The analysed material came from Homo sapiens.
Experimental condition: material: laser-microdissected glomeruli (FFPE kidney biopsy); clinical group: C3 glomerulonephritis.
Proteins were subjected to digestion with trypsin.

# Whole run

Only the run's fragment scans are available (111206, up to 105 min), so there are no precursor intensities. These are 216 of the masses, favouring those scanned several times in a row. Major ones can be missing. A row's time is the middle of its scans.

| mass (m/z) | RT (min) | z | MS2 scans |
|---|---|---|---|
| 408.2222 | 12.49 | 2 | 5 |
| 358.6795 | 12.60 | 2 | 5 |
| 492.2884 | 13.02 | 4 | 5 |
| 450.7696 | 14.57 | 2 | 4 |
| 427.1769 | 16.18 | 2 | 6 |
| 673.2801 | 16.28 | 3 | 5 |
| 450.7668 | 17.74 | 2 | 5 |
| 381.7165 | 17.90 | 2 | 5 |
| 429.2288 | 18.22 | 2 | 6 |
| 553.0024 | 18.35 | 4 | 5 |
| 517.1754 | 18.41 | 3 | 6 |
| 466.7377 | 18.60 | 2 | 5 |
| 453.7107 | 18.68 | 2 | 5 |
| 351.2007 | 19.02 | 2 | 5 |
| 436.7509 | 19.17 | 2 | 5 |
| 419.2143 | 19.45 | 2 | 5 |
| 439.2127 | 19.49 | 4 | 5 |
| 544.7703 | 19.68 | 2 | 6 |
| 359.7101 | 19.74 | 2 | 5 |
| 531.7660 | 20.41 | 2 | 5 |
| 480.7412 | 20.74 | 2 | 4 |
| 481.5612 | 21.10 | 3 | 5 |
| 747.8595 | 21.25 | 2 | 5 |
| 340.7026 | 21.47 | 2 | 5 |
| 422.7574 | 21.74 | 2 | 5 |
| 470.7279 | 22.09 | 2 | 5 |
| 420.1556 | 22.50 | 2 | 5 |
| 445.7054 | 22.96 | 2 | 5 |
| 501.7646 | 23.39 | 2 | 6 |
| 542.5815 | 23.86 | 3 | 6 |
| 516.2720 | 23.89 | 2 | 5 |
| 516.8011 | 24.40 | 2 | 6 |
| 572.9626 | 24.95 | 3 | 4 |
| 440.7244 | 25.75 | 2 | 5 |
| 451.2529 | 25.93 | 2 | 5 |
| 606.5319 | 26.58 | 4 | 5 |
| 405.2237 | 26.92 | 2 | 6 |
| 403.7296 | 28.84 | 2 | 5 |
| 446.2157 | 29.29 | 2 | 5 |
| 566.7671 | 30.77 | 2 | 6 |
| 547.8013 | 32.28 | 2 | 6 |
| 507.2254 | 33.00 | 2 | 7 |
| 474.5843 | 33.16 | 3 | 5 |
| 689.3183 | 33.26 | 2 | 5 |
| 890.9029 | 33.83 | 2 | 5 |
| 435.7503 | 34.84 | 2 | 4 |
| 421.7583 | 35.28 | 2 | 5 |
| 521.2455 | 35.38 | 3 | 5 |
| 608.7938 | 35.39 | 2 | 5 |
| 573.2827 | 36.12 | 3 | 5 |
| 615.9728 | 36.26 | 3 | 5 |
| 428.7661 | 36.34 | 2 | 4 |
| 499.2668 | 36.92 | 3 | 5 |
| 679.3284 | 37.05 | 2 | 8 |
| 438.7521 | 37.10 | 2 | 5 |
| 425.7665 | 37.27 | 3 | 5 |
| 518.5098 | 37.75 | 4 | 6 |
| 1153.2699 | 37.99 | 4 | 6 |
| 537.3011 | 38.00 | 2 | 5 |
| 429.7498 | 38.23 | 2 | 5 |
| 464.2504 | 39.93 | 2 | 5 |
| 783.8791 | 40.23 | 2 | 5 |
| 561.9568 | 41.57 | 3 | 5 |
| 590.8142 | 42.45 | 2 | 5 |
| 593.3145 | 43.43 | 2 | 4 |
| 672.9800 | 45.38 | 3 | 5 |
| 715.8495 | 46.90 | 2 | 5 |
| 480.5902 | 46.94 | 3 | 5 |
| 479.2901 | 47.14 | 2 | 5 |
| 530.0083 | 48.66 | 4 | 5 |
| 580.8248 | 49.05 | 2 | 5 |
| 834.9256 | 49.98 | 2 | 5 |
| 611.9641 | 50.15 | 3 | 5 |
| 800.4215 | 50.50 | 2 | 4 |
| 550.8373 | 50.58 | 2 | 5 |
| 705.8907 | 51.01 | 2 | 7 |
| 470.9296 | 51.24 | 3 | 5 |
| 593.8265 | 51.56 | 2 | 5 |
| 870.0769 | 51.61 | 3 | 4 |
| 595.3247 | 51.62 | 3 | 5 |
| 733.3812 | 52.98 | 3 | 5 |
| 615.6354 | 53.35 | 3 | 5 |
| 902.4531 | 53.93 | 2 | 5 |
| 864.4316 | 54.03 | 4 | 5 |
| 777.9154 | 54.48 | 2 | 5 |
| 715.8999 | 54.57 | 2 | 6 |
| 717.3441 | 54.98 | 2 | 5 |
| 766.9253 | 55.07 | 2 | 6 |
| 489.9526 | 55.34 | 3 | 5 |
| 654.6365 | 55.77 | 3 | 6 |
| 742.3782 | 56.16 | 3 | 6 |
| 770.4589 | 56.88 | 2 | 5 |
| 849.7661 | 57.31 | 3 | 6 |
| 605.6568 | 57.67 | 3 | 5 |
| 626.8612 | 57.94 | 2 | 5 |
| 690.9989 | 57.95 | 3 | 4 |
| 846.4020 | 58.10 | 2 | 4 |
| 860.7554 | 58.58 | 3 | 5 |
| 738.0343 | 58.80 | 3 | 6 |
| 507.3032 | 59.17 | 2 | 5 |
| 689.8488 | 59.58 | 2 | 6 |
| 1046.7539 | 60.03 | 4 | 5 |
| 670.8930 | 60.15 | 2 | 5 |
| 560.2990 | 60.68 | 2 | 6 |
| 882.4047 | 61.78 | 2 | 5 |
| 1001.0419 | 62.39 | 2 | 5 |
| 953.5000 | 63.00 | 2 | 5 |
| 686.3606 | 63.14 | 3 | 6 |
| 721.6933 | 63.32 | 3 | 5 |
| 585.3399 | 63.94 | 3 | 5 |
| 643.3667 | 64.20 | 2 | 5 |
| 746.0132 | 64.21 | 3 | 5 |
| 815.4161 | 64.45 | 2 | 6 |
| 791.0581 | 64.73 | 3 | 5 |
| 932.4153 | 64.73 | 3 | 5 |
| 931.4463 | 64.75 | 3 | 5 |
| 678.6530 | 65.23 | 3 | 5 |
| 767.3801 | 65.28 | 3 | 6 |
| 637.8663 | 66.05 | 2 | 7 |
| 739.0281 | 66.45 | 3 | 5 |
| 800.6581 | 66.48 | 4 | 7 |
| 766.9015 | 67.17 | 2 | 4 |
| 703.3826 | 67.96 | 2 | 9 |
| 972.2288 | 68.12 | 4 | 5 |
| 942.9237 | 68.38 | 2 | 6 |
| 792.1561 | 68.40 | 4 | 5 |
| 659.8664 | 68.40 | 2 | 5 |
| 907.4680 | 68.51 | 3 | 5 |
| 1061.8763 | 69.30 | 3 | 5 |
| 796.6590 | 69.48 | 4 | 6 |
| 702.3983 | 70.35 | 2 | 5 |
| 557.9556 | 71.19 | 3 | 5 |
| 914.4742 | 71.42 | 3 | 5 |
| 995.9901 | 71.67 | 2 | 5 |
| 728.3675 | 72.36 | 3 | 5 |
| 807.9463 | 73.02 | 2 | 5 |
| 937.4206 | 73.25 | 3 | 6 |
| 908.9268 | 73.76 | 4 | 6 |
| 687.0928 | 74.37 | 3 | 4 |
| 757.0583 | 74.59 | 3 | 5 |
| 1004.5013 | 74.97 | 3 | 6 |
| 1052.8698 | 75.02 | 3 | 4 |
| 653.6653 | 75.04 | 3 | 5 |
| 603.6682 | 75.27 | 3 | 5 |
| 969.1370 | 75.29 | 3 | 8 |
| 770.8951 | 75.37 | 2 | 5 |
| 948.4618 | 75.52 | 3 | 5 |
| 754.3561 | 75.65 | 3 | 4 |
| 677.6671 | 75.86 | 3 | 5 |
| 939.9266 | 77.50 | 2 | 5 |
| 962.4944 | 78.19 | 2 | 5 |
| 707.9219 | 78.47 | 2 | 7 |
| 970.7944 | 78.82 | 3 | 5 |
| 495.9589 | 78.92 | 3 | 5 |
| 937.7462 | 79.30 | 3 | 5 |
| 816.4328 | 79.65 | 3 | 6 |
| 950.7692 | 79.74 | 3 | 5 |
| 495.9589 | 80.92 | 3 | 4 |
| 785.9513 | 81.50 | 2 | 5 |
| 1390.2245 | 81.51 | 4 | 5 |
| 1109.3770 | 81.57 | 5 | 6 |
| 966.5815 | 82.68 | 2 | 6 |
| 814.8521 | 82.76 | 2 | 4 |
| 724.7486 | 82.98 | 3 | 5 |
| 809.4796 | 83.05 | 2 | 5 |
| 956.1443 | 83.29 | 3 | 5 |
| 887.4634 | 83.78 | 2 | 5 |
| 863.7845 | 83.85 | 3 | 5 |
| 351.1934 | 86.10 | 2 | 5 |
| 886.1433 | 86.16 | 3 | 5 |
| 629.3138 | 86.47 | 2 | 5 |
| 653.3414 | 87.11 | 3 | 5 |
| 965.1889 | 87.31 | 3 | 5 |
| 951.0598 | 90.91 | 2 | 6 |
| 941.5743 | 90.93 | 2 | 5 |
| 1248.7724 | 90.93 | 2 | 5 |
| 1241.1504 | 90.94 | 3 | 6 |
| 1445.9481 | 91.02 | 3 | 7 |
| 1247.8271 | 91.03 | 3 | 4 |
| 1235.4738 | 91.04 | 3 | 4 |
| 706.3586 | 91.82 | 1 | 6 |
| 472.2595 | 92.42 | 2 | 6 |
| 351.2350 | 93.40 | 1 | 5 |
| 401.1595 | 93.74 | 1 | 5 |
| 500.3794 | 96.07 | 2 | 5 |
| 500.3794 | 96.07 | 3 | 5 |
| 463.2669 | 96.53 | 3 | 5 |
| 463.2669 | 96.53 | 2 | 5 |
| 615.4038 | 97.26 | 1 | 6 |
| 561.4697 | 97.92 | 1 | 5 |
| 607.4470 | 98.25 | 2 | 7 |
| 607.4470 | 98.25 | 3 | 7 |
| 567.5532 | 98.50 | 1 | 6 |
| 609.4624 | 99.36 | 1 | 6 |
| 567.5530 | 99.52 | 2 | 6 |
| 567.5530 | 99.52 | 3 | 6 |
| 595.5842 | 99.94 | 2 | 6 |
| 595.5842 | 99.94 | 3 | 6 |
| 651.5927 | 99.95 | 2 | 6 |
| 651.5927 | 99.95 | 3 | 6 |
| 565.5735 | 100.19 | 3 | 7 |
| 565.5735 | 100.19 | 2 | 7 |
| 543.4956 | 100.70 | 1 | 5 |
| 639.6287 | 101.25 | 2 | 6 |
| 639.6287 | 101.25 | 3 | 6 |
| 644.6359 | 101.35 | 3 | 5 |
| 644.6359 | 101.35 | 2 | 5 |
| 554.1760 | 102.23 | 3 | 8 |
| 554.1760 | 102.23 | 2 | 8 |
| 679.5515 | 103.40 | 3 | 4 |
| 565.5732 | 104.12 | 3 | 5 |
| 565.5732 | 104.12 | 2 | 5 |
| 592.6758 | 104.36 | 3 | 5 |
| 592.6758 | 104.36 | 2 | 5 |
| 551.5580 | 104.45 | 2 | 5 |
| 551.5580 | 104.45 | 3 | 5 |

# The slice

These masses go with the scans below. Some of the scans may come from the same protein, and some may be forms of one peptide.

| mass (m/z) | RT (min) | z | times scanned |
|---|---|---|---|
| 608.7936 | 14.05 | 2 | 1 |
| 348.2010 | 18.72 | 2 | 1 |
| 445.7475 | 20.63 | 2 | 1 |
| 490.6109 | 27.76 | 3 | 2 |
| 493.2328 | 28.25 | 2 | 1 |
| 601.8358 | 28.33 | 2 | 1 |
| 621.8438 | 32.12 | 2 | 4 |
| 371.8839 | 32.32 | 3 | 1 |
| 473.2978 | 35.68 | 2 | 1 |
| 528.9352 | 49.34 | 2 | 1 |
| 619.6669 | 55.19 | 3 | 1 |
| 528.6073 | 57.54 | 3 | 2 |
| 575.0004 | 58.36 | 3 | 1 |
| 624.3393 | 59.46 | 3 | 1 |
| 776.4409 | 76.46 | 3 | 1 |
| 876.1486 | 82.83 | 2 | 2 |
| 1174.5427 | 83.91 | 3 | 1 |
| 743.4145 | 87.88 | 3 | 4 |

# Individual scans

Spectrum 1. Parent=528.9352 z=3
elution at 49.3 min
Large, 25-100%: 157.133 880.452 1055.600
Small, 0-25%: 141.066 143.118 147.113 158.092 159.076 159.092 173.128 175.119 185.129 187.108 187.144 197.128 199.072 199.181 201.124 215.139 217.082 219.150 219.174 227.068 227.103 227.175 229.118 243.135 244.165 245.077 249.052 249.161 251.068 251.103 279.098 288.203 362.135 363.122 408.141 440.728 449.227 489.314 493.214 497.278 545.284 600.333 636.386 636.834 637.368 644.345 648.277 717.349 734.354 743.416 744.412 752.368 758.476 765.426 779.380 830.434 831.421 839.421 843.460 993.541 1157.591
Possible identities: {"AIEDYIN[Deamidated]EFSVRK": 0.99}
What each peak is: 147.113 is y1 | 157.133 is a2 | 185.129 is b2 | 187.108 is SV internal | 201.124 is IN[Deamidated]-CO internal | 215.139 is IE-CO internal | 217.082 is ED-CO internal | 227.068 is ED-H2O internal | 229.118 is IN[Deamidated] internal | 243.135 is IE internal | 245.077 is ED internal | 251.103 is DY-CO internal | 279.098 is DY internal | 408.141 is EDY internal | 440.728 is y7²⁺ | 489.314 is y4 | 497.278 is y8²⁺ | 636.386 is y5 | 765.426 is y6 | 880.452 is y7 | 993.541 is y8

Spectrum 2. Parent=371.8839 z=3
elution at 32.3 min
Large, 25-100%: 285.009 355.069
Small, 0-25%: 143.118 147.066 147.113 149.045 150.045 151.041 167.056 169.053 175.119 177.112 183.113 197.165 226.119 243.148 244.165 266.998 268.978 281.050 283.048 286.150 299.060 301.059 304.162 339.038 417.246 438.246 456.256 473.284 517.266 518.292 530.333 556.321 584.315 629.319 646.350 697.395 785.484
Possible identities: {"ERVAQLLER": 0.90}
What each peak is: 175.119 is y1 | 286.150 is b2 | 304.162 is y2 | 417.246 is y3 | 438.246 is b4-H2O | 456.256 is b4 | 530.333 is y4 | 556.321 is a5 | 584.315 is b5 | 697.395 is b6

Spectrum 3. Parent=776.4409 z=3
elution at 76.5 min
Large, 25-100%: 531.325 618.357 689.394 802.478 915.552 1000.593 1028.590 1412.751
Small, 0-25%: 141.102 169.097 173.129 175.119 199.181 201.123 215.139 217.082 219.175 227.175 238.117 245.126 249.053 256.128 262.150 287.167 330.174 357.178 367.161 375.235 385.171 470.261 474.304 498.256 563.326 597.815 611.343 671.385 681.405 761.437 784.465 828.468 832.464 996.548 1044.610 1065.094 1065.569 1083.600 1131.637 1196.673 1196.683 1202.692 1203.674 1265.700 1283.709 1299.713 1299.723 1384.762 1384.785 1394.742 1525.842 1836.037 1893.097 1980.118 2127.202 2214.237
Possible identities: {"LSFSGLRAPVPASELLASGVLSR": 0.99}
What each peak is: 141.102 is AP-CO internal | 169.097 is AP internal | 173.129 is a2 | 175.119 is y1 | 199.181 is LL-CO internal | 201.123 is b2 | 217.082 is SE internal | 227.175 is LL internal | 238.117 is PAS-H2O internal | 245.126 is y2-NH3 | 256.128 is PAS internal | 262.150 is y2 | 375.235 is y3 | 385.171 is PASE internal | 474.304 is y4 | 498.256 is PASEL internal | 531.325 is y5 | 563.326 is b11²⁺ | 611.343 is PASELL internal | 618.357 is y6 | 671.385 is y7-H2O | 689.394 is y7 | 761.437 is b7 | 784.465 is y8-H2O | 802.478 is y8 | 832.464 is b8 | 915.552 is y9 | 1000.593 is a10 | 1028.590 is b10 | 1044.610 is y10 | 1131.637 is y11 | 1196.683 is b12 | 1202.692 is y12 | 1265.700 is b13-H2O | 1283.709 is b13 | 1299.723 is y13 | 1384.762 is a14 | 1394.742 is b14-H2O | 1412.751 is b14 | 1525.842 is b15 | 1893.097 is y19 | 1980.118 is y20 | 2127.202 is y21 | 2214.237 is y22

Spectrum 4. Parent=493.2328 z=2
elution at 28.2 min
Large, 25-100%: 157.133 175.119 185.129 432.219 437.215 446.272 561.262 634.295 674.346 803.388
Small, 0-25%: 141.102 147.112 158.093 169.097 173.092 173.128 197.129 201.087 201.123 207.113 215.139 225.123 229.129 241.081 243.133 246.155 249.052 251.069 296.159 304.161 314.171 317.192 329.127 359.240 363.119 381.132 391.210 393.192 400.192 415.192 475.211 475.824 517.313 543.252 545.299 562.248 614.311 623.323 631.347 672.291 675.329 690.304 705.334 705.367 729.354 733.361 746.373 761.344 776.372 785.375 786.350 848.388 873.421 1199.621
Possible identities: {"[Gln->pyro-Glu]-QLAEEDAAR": 0.99}
What each peak is: 158.093 is y1-NH3 | 175.119 is y1 | 197.129 is a2 | 207.113 is b2-H2O | 225.123 is b2 | 229.129 is y2-NH3 | 246.155 is y2 | 296.159 is b3 | 314.171 is LAE internal | 317.192 is y3 | 415.192 is y4-NH3 | 432.219 is y4 | 543.252 is y5-H2O | 561.262 is y5 | 672.291 is y6-H2O | 690.304 is y6 | 761.344 is y7
Probable co-eluting peptide: IPAC[Carbamidomethyl]IAGER (2+, m/z 493.76): 304.161 is y2 | 545.299 is y5 | 705.334 is y6 | 776.372 is y7 | 873.421 is y8

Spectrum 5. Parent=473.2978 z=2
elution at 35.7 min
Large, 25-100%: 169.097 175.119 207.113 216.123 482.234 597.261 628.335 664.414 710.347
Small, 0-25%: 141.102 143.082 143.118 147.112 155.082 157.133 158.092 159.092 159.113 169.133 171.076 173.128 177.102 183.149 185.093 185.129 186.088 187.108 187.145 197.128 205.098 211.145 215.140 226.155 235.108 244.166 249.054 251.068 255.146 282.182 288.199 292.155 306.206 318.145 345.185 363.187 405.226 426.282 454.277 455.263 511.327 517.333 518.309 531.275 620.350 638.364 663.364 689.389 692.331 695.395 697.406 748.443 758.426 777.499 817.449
Possible identities: {"APLPLGHIK": 0.95}
What each peak is: 141.102 is a2 | 147.112 is y1 | 169.097 is b2 | 282.182 is b3 | 405.226 is PLGH internal | 454.277 is y4 | 518.309 is PLGHI internal | 664.414 is y6 | 777.499 is y7

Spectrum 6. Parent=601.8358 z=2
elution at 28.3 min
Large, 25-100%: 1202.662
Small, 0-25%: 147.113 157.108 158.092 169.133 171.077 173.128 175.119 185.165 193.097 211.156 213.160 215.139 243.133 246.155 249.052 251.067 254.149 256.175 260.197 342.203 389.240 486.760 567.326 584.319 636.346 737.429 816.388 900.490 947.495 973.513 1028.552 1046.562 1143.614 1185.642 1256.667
Possible identities: {"RVPVDVAYQR": 0.99}
What each peak is: 157.108 is y1-H2O | 158.092 is y1-NH3 | 175.119 is y1 | 256.175 is b2 | 567.326 is b5 | 636.346 is y5 | 737.429 is b7 | 900.490 is b8 | 947.495 is y8 | 1028.552 is b9 | 1046.562 is y9 | 1202.662 is p

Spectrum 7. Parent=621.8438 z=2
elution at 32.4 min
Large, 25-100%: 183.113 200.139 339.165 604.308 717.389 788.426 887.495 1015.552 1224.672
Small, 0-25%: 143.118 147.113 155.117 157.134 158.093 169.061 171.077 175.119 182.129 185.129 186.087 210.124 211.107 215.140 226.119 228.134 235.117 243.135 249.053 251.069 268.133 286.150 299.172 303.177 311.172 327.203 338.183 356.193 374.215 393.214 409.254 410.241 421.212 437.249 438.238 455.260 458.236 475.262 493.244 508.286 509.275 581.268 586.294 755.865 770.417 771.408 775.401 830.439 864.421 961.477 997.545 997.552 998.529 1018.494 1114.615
Possible identities: {"QVQVALETAQR": 0.99}
What each peak is: 157.134 is AL-CO internal | 158.093 is y1-NH3 | 175.119 is y1 | 185.129 is AL internal | 200.139 is a2 | 210.124 is b2-H2O | 211.107 is b2-NH3 | 215.140 is LE-CO internal | 228.134 is b2 | 243.135 is LE internal | 286.150 is y2-NH3 | 299.172 is QVA internal | 303.177 is y2 | 327.203 is VQV internal | 338.183 is b3-H2O | 339.165 is b3-NH3 | 356.193 is b3 | 374.215 is y3 | 437.249 is b4-H2O | 438.238 is b4-NH3 | 455.260 is b4 | 458.236 is y4-NH3 | 475.262 is y4 | 509.275 is b5-NH3 | 586.294 is y5-H2O | 604.308 is y5 | 717.389 is y6 | 770.417 is y7-H2O | 788.426 is y7 | 887.495 is y8 | 997.545 is y9-H2O | 998.529 is y9-NH3 | 1015.552 is y9 | 1114.615 is y10

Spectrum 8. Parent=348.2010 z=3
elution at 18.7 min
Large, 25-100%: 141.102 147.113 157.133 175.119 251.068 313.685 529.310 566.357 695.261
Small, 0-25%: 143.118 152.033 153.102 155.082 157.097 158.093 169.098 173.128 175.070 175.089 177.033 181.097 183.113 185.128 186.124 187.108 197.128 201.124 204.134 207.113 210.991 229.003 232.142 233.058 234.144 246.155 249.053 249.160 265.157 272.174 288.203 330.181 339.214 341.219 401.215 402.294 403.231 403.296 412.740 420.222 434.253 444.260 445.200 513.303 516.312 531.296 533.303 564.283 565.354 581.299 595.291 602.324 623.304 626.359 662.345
Possible identities: {"ALQALEELR": 0.90}
What each peak is: 157.133 is a2 | 158.093 is y1-NH3 | 175.119 is y1 | 185.128 is b2 | 288.203 is y2 | 626.359 is b6

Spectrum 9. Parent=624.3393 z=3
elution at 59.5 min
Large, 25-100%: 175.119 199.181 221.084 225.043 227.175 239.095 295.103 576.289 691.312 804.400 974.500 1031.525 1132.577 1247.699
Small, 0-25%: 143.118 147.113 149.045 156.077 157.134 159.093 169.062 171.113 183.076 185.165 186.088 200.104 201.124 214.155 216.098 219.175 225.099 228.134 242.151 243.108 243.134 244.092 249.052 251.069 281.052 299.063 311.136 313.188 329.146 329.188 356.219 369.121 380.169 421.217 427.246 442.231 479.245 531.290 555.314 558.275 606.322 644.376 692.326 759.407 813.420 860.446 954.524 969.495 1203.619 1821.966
Possible identities: {"LLEAQIATGGIIDPVHSH": 0.99}
What each peak is: 143.118 is GI-CO internal | 156.077 is y1 | 171.113 is GI internal | 199.181 is a2 | 200.104 is AQ internal | 214.155 is QI-CO internal | 216.098 is TGG internal | 225.099 is y2-H2O | 227.175 is b2 | 228.134 is GGI internal | 242.151 is QI internal | 243.108 is y2 | 243.134 is LE internal | 311.136 is EAQ-H2O internal | 313.188 is AQI internal | 329.146 is EAQ internal | 356.219 is b3 | 380.169 is y3 | 421.217 is PVHS internal | 442.231 is LEAQ internal | 555.314 is b5 | 558.275 is y5-H2O | 576.289 is y5 | 691.312 is y6 | 804.400 is y7 | 954.524 is b10 | 974.500 is y9 | 1031.525 is y10 | 1132.577 is y11 | 1203.619 is y12

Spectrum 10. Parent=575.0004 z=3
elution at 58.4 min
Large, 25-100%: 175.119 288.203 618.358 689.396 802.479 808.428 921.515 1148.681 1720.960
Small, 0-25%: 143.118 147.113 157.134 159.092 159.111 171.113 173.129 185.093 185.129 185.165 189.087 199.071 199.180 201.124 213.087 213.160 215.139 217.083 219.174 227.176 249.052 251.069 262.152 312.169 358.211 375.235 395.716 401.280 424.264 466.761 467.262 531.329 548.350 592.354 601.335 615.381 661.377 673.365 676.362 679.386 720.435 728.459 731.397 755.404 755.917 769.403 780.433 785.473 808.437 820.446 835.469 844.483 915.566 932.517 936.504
Against scan 3, the neutral mass is about 604.32 Da lighter. The peaks in common include scan 3's y1, y2, y3, y5, y6, y7, y8 and y9. Moved by the same mass: that scan's b10 to 424.264 (b4 here), b12 to 592.354 (b6 here), b13 to 679.386 (b7 here), b14 to 808.428 (b8 here), b15 to 921.515 (b9 here).
Possible identities: {"RAPVPASELLASGVLSR": 0.99}
What each peak is: 157.134 is LA-CO internal | 173.129 is LS-CO internal | 175.119 is y1 | 185.129 is LA internal | 185.165 is VL-CO internal | 189.087 is SE-CO internal | 199.071 is SE-H2O internal | 199.180 is LL-CO internal | 201.124 is LS internal | 213.160 is VL internal | 217.083 is SE internal | 227.176 is LL internal | 262.152 is y2 | 358.211 is y3-NH3 | 375.235 is y3 | 395.716 is b8-H2O²⁺ | 424.264 is b4 | 531.329 is y5 | 592.354 is b6 | 601.335 is y6-NH3 | 618.358 is y6 | 661.377 is b7-H2O | 679.386 is b7 | 689.396 is y7 | 780.433 is a8 | 802.479 is y8 | 808.428 is b8 | 915.566 is y9 | 921.515 is b9

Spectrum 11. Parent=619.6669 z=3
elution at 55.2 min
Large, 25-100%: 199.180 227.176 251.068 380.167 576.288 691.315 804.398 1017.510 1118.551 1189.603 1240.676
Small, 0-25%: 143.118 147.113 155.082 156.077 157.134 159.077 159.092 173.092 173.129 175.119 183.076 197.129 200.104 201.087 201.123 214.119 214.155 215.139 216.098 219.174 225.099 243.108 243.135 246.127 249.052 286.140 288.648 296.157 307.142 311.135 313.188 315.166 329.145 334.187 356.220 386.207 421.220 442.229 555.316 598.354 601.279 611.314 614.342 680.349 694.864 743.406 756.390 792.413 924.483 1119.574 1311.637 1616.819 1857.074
Possible identities: {"LLEAQIATGGVIDPVHSH": 0.99}
What each peak is: 155.082 is AT-H2O internal | 156.077 is y1 | 159.077 is TG internal | 173.092 is AT internal | 183.076 is EA-H2O internal | 197.129 is PV internal | 199.180 is a2 | 200.104 is AQ internal | 201.087 is EA internal | 214.119 is GGV internal | 215.139 is LE-CO internal | 216.098 is TGG internal | 225.099 is y2-H2O | 227.176 is b2 | 243.108 is y2 | 243.135 is LE internal | 288.648 is y5²⁺ | 311.135 is EAQ-H2O internal | 313.188 is AQI internal | 315.166 is TGGV internal | 329.145 is EAQ internal | 334.187 is PVH internal | 356.220 is b3 | 380.167 is y3 | 421.220 is PVHS internal | 442.229 is LEAQ internal | 555.316 is b5 | 576.288 is y5 | 691.315 is y6 | 804.398 is y7 | 1017.510 is y10 | 1118.551 is y11 | 1189.603 is y12

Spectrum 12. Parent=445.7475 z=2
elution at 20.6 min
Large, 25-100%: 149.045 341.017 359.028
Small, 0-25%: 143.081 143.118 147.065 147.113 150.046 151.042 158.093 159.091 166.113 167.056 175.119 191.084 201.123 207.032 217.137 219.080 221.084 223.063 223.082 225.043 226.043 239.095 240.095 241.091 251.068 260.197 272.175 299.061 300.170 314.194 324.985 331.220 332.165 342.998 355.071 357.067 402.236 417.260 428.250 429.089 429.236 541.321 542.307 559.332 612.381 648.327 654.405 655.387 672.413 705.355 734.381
Possible identities: {"SMIIDRR": 0.99}
What each peak is: 158.093 is y1-NH3 | 175.119 is y1 | 191.084 is a2 | 219.080 is b2 | 314.194 is y2-NH3 | 331.220 is y2 | 332.165 is b3 | 402.236 is y6²⁺ | 541.321 is y4-H2O | 542.307 is y4-NH3 | 559.332 is y4 | 654.405 is y5-H2O | 655.387 is y5-NH3 | 672.413 is y5

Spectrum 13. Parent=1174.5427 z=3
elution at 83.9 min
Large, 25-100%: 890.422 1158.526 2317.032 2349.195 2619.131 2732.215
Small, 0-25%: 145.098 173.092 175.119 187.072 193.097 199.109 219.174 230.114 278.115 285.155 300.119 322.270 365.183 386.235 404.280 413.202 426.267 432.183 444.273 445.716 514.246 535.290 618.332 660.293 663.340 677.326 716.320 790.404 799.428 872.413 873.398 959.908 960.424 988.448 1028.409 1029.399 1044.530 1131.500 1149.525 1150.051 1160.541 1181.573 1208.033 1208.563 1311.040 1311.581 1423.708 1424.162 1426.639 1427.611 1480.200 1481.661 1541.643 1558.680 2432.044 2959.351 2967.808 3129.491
Possible identities: {"TAGYGINILGMDPLSTPFDNEFYN[Deamidated]GLC[Carbamidomethyl]NRDR": 0.90}
What each peak is: 145.098 is a2 | 173.092 is b2 | 175.119 is y1 | 199.109 is TP internal | 230.114 is b3 | 278.115 is GYG internal | 285.155 is GIN internal | 413.202 is DPLS internal | 432.183 is b5-H2O | 445.716 is y7²⁺ | 660.293 is b7-NH3 | 677.326 is b7 | 790.404 is b8 | 872.413 is y7-H2O | 873.398 is y7-NH3 | 890.422 is y7 | 1149.525 is y19-H2O²⁺ | 1158.526 is y19²⁺ | 1426.639 is y11-H2O | 1427.611 is y11-NH3 | 1480.200 is y25²⁺ | 1541.643 is y12-NH3 | 1558.680 is y12 | 2619.131 is y22 | 2732.215 is y23 | 2959.351 is y25 | 3129.491 is y27

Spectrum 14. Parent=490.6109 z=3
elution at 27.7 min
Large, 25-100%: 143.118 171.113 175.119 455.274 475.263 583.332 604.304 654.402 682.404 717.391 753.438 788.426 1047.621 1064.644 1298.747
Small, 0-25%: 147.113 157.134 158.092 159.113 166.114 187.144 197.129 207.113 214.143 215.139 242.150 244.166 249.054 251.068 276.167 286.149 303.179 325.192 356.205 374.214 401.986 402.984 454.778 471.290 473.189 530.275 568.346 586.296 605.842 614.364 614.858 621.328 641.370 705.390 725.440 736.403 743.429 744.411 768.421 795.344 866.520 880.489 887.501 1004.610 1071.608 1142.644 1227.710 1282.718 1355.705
Compared with scan 7, this peptide measures about 227.14 Da heavier. The peaks in common include scan 7's y1, y2, y3, y4, y5, y6, y7 and y8. Moved by the same mass: scan 7's b2 to 455.274 (b4 here), b3 to 583.332 (b5 here), b4 to 682.404 (b6 here).
Possible identities: {"ARQVQVALETAQR": 0.99}
What each peak is: 143.118 is VA-CO internal | 158.092 is y1-NH3 | 171.113 is VA internal | 175.119 is y1 | 286.149 is y2-NH3 | 303.179 is y2 | 356.205 is b3 | 374.214 is y3 | 455.274 is b4 | 475.263 is y4 | 583.332 is b5 | 586.296 is y5-H2O | 604.304 is y5 | 654.402 is a6 | 682.404 is b6 | 717.391 is y6 | 725.440 is a7 | 736.403 is b7-NH3 | 753.438 is b7 | 788.426 is y7 | 866.520 is b8 | 887.501 is y8

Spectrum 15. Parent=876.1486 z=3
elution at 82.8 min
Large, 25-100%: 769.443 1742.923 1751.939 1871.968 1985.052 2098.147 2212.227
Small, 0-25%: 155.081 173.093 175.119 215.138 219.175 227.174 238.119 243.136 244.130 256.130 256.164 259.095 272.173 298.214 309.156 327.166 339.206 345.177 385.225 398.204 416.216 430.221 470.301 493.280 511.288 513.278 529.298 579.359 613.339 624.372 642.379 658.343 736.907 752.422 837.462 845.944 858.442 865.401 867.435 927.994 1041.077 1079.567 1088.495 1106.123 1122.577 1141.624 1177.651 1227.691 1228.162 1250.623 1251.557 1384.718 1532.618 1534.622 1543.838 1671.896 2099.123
Possible identities: {"ATTAALLLEAQAATGFLVDPVRNQR": 0.99}
What each peak is: 155.081 is b2-H2O | 173.093 is b2 | 175.119 is y1 | 215.138 is LE-CO internal | 227.174 is LL internal | 243.136 is LE internal | 244.130 is TAA internal | 256.130 is b3-H2O | 256.164 is AAL internal | 298.214 is ALL internal | 327.166 is b4-H2O | 345.177 is b4 | 385.225 is y6²⁺ | 398.204 is b5-H2O | 416.216 is b5 | 511.288 is b6-H2O | 529.298 is b6 | 613.339 is y10-H2O²⁺ | 624.372 is b7-H2O | 642.379 is b7 | 736.907 is y13²⁺ | 752.422 is y6-NH3 | 769.443 is y6 | 867.435 is y7-NH3 | 1041.077 is y19-NH3²⁺ | 1106.123 is y20²⁺ | 1141.624 is y21²⁺ | 1227.691 is y23²⁺ | 1384.718 is y12-NH3 | 1543.838 is y14 | 1671.896 is y15 | 1742.923 is y16 | 1871.968 is y17 | 1985.052 is y18 | 2098.147 is y19

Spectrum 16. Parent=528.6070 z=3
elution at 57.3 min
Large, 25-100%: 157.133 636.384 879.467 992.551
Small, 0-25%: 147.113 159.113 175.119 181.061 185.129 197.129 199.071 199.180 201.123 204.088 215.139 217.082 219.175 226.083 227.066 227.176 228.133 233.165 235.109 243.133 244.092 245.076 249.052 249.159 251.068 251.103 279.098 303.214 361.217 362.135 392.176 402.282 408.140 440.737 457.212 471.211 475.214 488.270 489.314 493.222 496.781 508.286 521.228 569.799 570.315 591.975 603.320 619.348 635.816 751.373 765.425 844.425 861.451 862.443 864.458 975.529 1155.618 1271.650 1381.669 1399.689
Against scan 1, the neutral mass is about 0.98 Da lighter. The peaks in common include that scan's b2, y1, y4, y5 and y6. Shifted by that mass, divided by the ion's charge: that scan's y7 to 879.467, y8 to 992.551, y8²⁺ to 496.781.
Possible identities: {"AIEDYINEFSVRK": 0.99}
What each peak is: 147.113 is y1 | 157.133 is a2 | 185.129 is b2 | 215.139 is IE-CO internal | 217.082 is ED-CO internal | 226.083 is NE-H2O internal | 227.066 is ED-H2O internal | 228.133 is IN internal | 235.109 is FS internal | 243.133 is IE internal | 244.092 is NE internal | 245.076 is ED internal | 251.103 is DY-CO internal | 279.098 is DY internal | 303.214 is y2 | 402.282 is y3 | 408.140 is EDY internal | 488.270 is y8-NH3²⁺ | 489.314 is y4 | 496.781 is y8²⁺ | 521.228 is IEDY internal | 569.799 is y9-NH3²⁺ | 636.384 is y5 | 765.425 is y6 | 861.451 is y7-H2O | 862.443 is y7-NH3 | 879.467 is y7 | 975.529 is y8-NH3 | 992.551 is y8 | 1155.618 is y9 | 1381.669 is y11-H2O | 1399.689 is y11

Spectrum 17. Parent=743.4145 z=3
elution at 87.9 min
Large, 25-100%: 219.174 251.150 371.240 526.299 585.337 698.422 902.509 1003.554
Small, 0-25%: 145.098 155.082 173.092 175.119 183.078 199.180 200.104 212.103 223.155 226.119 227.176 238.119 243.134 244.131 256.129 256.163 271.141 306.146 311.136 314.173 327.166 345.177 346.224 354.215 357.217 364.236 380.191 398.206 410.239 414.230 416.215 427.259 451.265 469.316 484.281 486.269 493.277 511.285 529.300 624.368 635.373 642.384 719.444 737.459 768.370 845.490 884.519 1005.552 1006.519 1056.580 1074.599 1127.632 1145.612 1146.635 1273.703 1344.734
Compared with scan 15, this peptide measures about 398.20 Da lighter. The peaks in common include that scan's b2, b4, b5, b6, b7 and y1. Shifted by that mass: that scan's y6 to 371.240 (y3 here), y15 to 1273.703 (y12 here), y16 to 1344.734 (y13 here).
Possible identities: {"ATTAALLLEAQAATGFLVDPVR": 0.99}
What each peak is: 145.098 is a2 | 155.082 is b2-H2O | 173.092 is b2 | 175.119 is y1 | 199.180 is LL-CO internal | 200.104 is AQ internal | 226.119 is TAA-H2O internal | 227.176 is LL internal | 243.134 is LE internal | 244.131 is TAA internal | 256.129 is b3-H2O | 271.141 is AQA internal | 306.146 is TGF internal | 314.173 is LEA internal | 327.166 is b4-H2O | 345.177 is b4 | 354.215 is y3-NH3 | 357.217 is TAAL internal | 371.240 is y3 | 398.206 is b5-H2O | 416.215 is b5 | 427.259 is LLEA internal | 486.269 is y4 | 493.277 is y9-H2O²⁺ | 511.285 is b6-H2O | 529.300 is b6 | 585.337 is y5 | 624.368 is b7-H2O | 642.384 is b7 | 698.422 is y6 | 737.459 is b8-H2O | 845.490 is y7 | 884.519 is b9 | 902.509 is y8 | 1003.554 is y9 | 1056.580 is y10-H2O | 1074.599 is y10 | 1127.632 is y11-H2O | 1273.703 is y12 | 1344.734 is y13

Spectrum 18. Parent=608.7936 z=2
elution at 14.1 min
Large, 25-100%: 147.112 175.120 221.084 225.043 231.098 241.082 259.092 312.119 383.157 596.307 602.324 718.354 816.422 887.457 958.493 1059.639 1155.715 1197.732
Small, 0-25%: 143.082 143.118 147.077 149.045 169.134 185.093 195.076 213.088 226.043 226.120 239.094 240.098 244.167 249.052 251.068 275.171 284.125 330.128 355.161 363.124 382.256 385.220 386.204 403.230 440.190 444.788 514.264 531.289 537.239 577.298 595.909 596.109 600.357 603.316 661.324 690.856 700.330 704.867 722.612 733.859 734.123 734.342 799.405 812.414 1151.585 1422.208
Possible identities: {"EEAAVDAQQQK": 0.99}
What each peak is: 143.082 is AA internal | 147.112 is y1 | 231.098 is a2 | 241.082 is b2-H2O | 259.092 is b2 | 275.171 is y2 | 312.119 is b3-H2O | 330.128 is b3 | 383.157 is b4-H2O | 385.220 is y3-H2O | 386.204 is y3-NH3 | 403.230 is y3 | 514.264 is y4-NH3 | 531.289 is y4 | 602.324 is y5 | 700.330 is y6-NH3 | 816.422 is y7 | 887.457 is y8 | 958.493 is y9

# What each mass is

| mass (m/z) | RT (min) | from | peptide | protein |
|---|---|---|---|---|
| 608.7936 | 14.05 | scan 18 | EEAAVDAQQQK | PLEC |
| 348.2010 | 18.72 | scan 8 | ALQALEELR | PLEC |
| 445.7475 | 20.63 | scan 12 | SMIIDRR | PLEC |
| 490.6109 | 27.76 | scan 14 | ARQVQVALETAQR | PLEC |
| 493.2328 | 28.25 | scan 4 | [Gln->pyro-Glu]-QLAEEDAAR | PLEC |
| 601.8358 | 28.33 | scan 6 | RVPVDVAYQR | PLEC (or a close relative) |
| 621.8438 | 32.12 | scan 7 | QVQVALETAQR | PLEC |
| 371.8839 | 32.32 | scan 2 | ERVAQLLER | PLEC |
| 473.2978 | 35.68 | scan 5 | APLPLGHIK | LTA4H |
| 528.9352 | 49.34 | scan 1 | AIEDYIN[Deamidated]EFSVRK | C9 |
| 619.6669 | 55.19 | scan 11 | LLEAQIATGGVIDPVHSH | PLEC (or a close relative) |
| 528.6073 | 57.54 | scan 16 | AIEDYINEFSVRK | C9 |
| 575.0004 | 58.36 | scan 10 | RAPVPASELLASGVLSR | PLEC |
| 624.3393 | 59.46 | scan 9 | LLEAQIATGGIIDPVHSH | PLEC (or a close relative) |
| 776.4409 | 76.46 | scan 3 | LSFSGLRAPVPASELLASGVLSR | PLEC |
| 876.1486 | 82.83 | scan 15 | ATTAALLLEAQAATGFLVDPVRNQR | PLEC |
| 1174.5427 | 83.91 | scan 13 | TAGYGINILGMDPLSTPFDNEFYN[Deamidated]GLC[Carbamidomethyl]NRDR | C9 |
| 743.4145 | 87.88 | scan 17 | ATTAALLLEAQAATGFLVDPVR | PLEC |

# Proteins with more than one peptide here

- Scans 1, 13 and 16: 2 peptides of Complement component C9 (C9, P02748). These scans cover residues 155-185 and 497-509 of its 559 residues.
- Scans 2, 3, 4, 6, 7, 8, 9, 10, 11, 12, 14, 15, 17 and 18: 14 peptides of Plectin (PLEC, Q15149). These scans cover residues 1316-1324, 1542-1552, 1671-1679, 1697-1709, 1955-1963, 2942-2959, 3440-3462, 3519-3543, 3601-3628 and 4329-4335 of its 4684 residues. 3 of the peptides could also come from a close relative.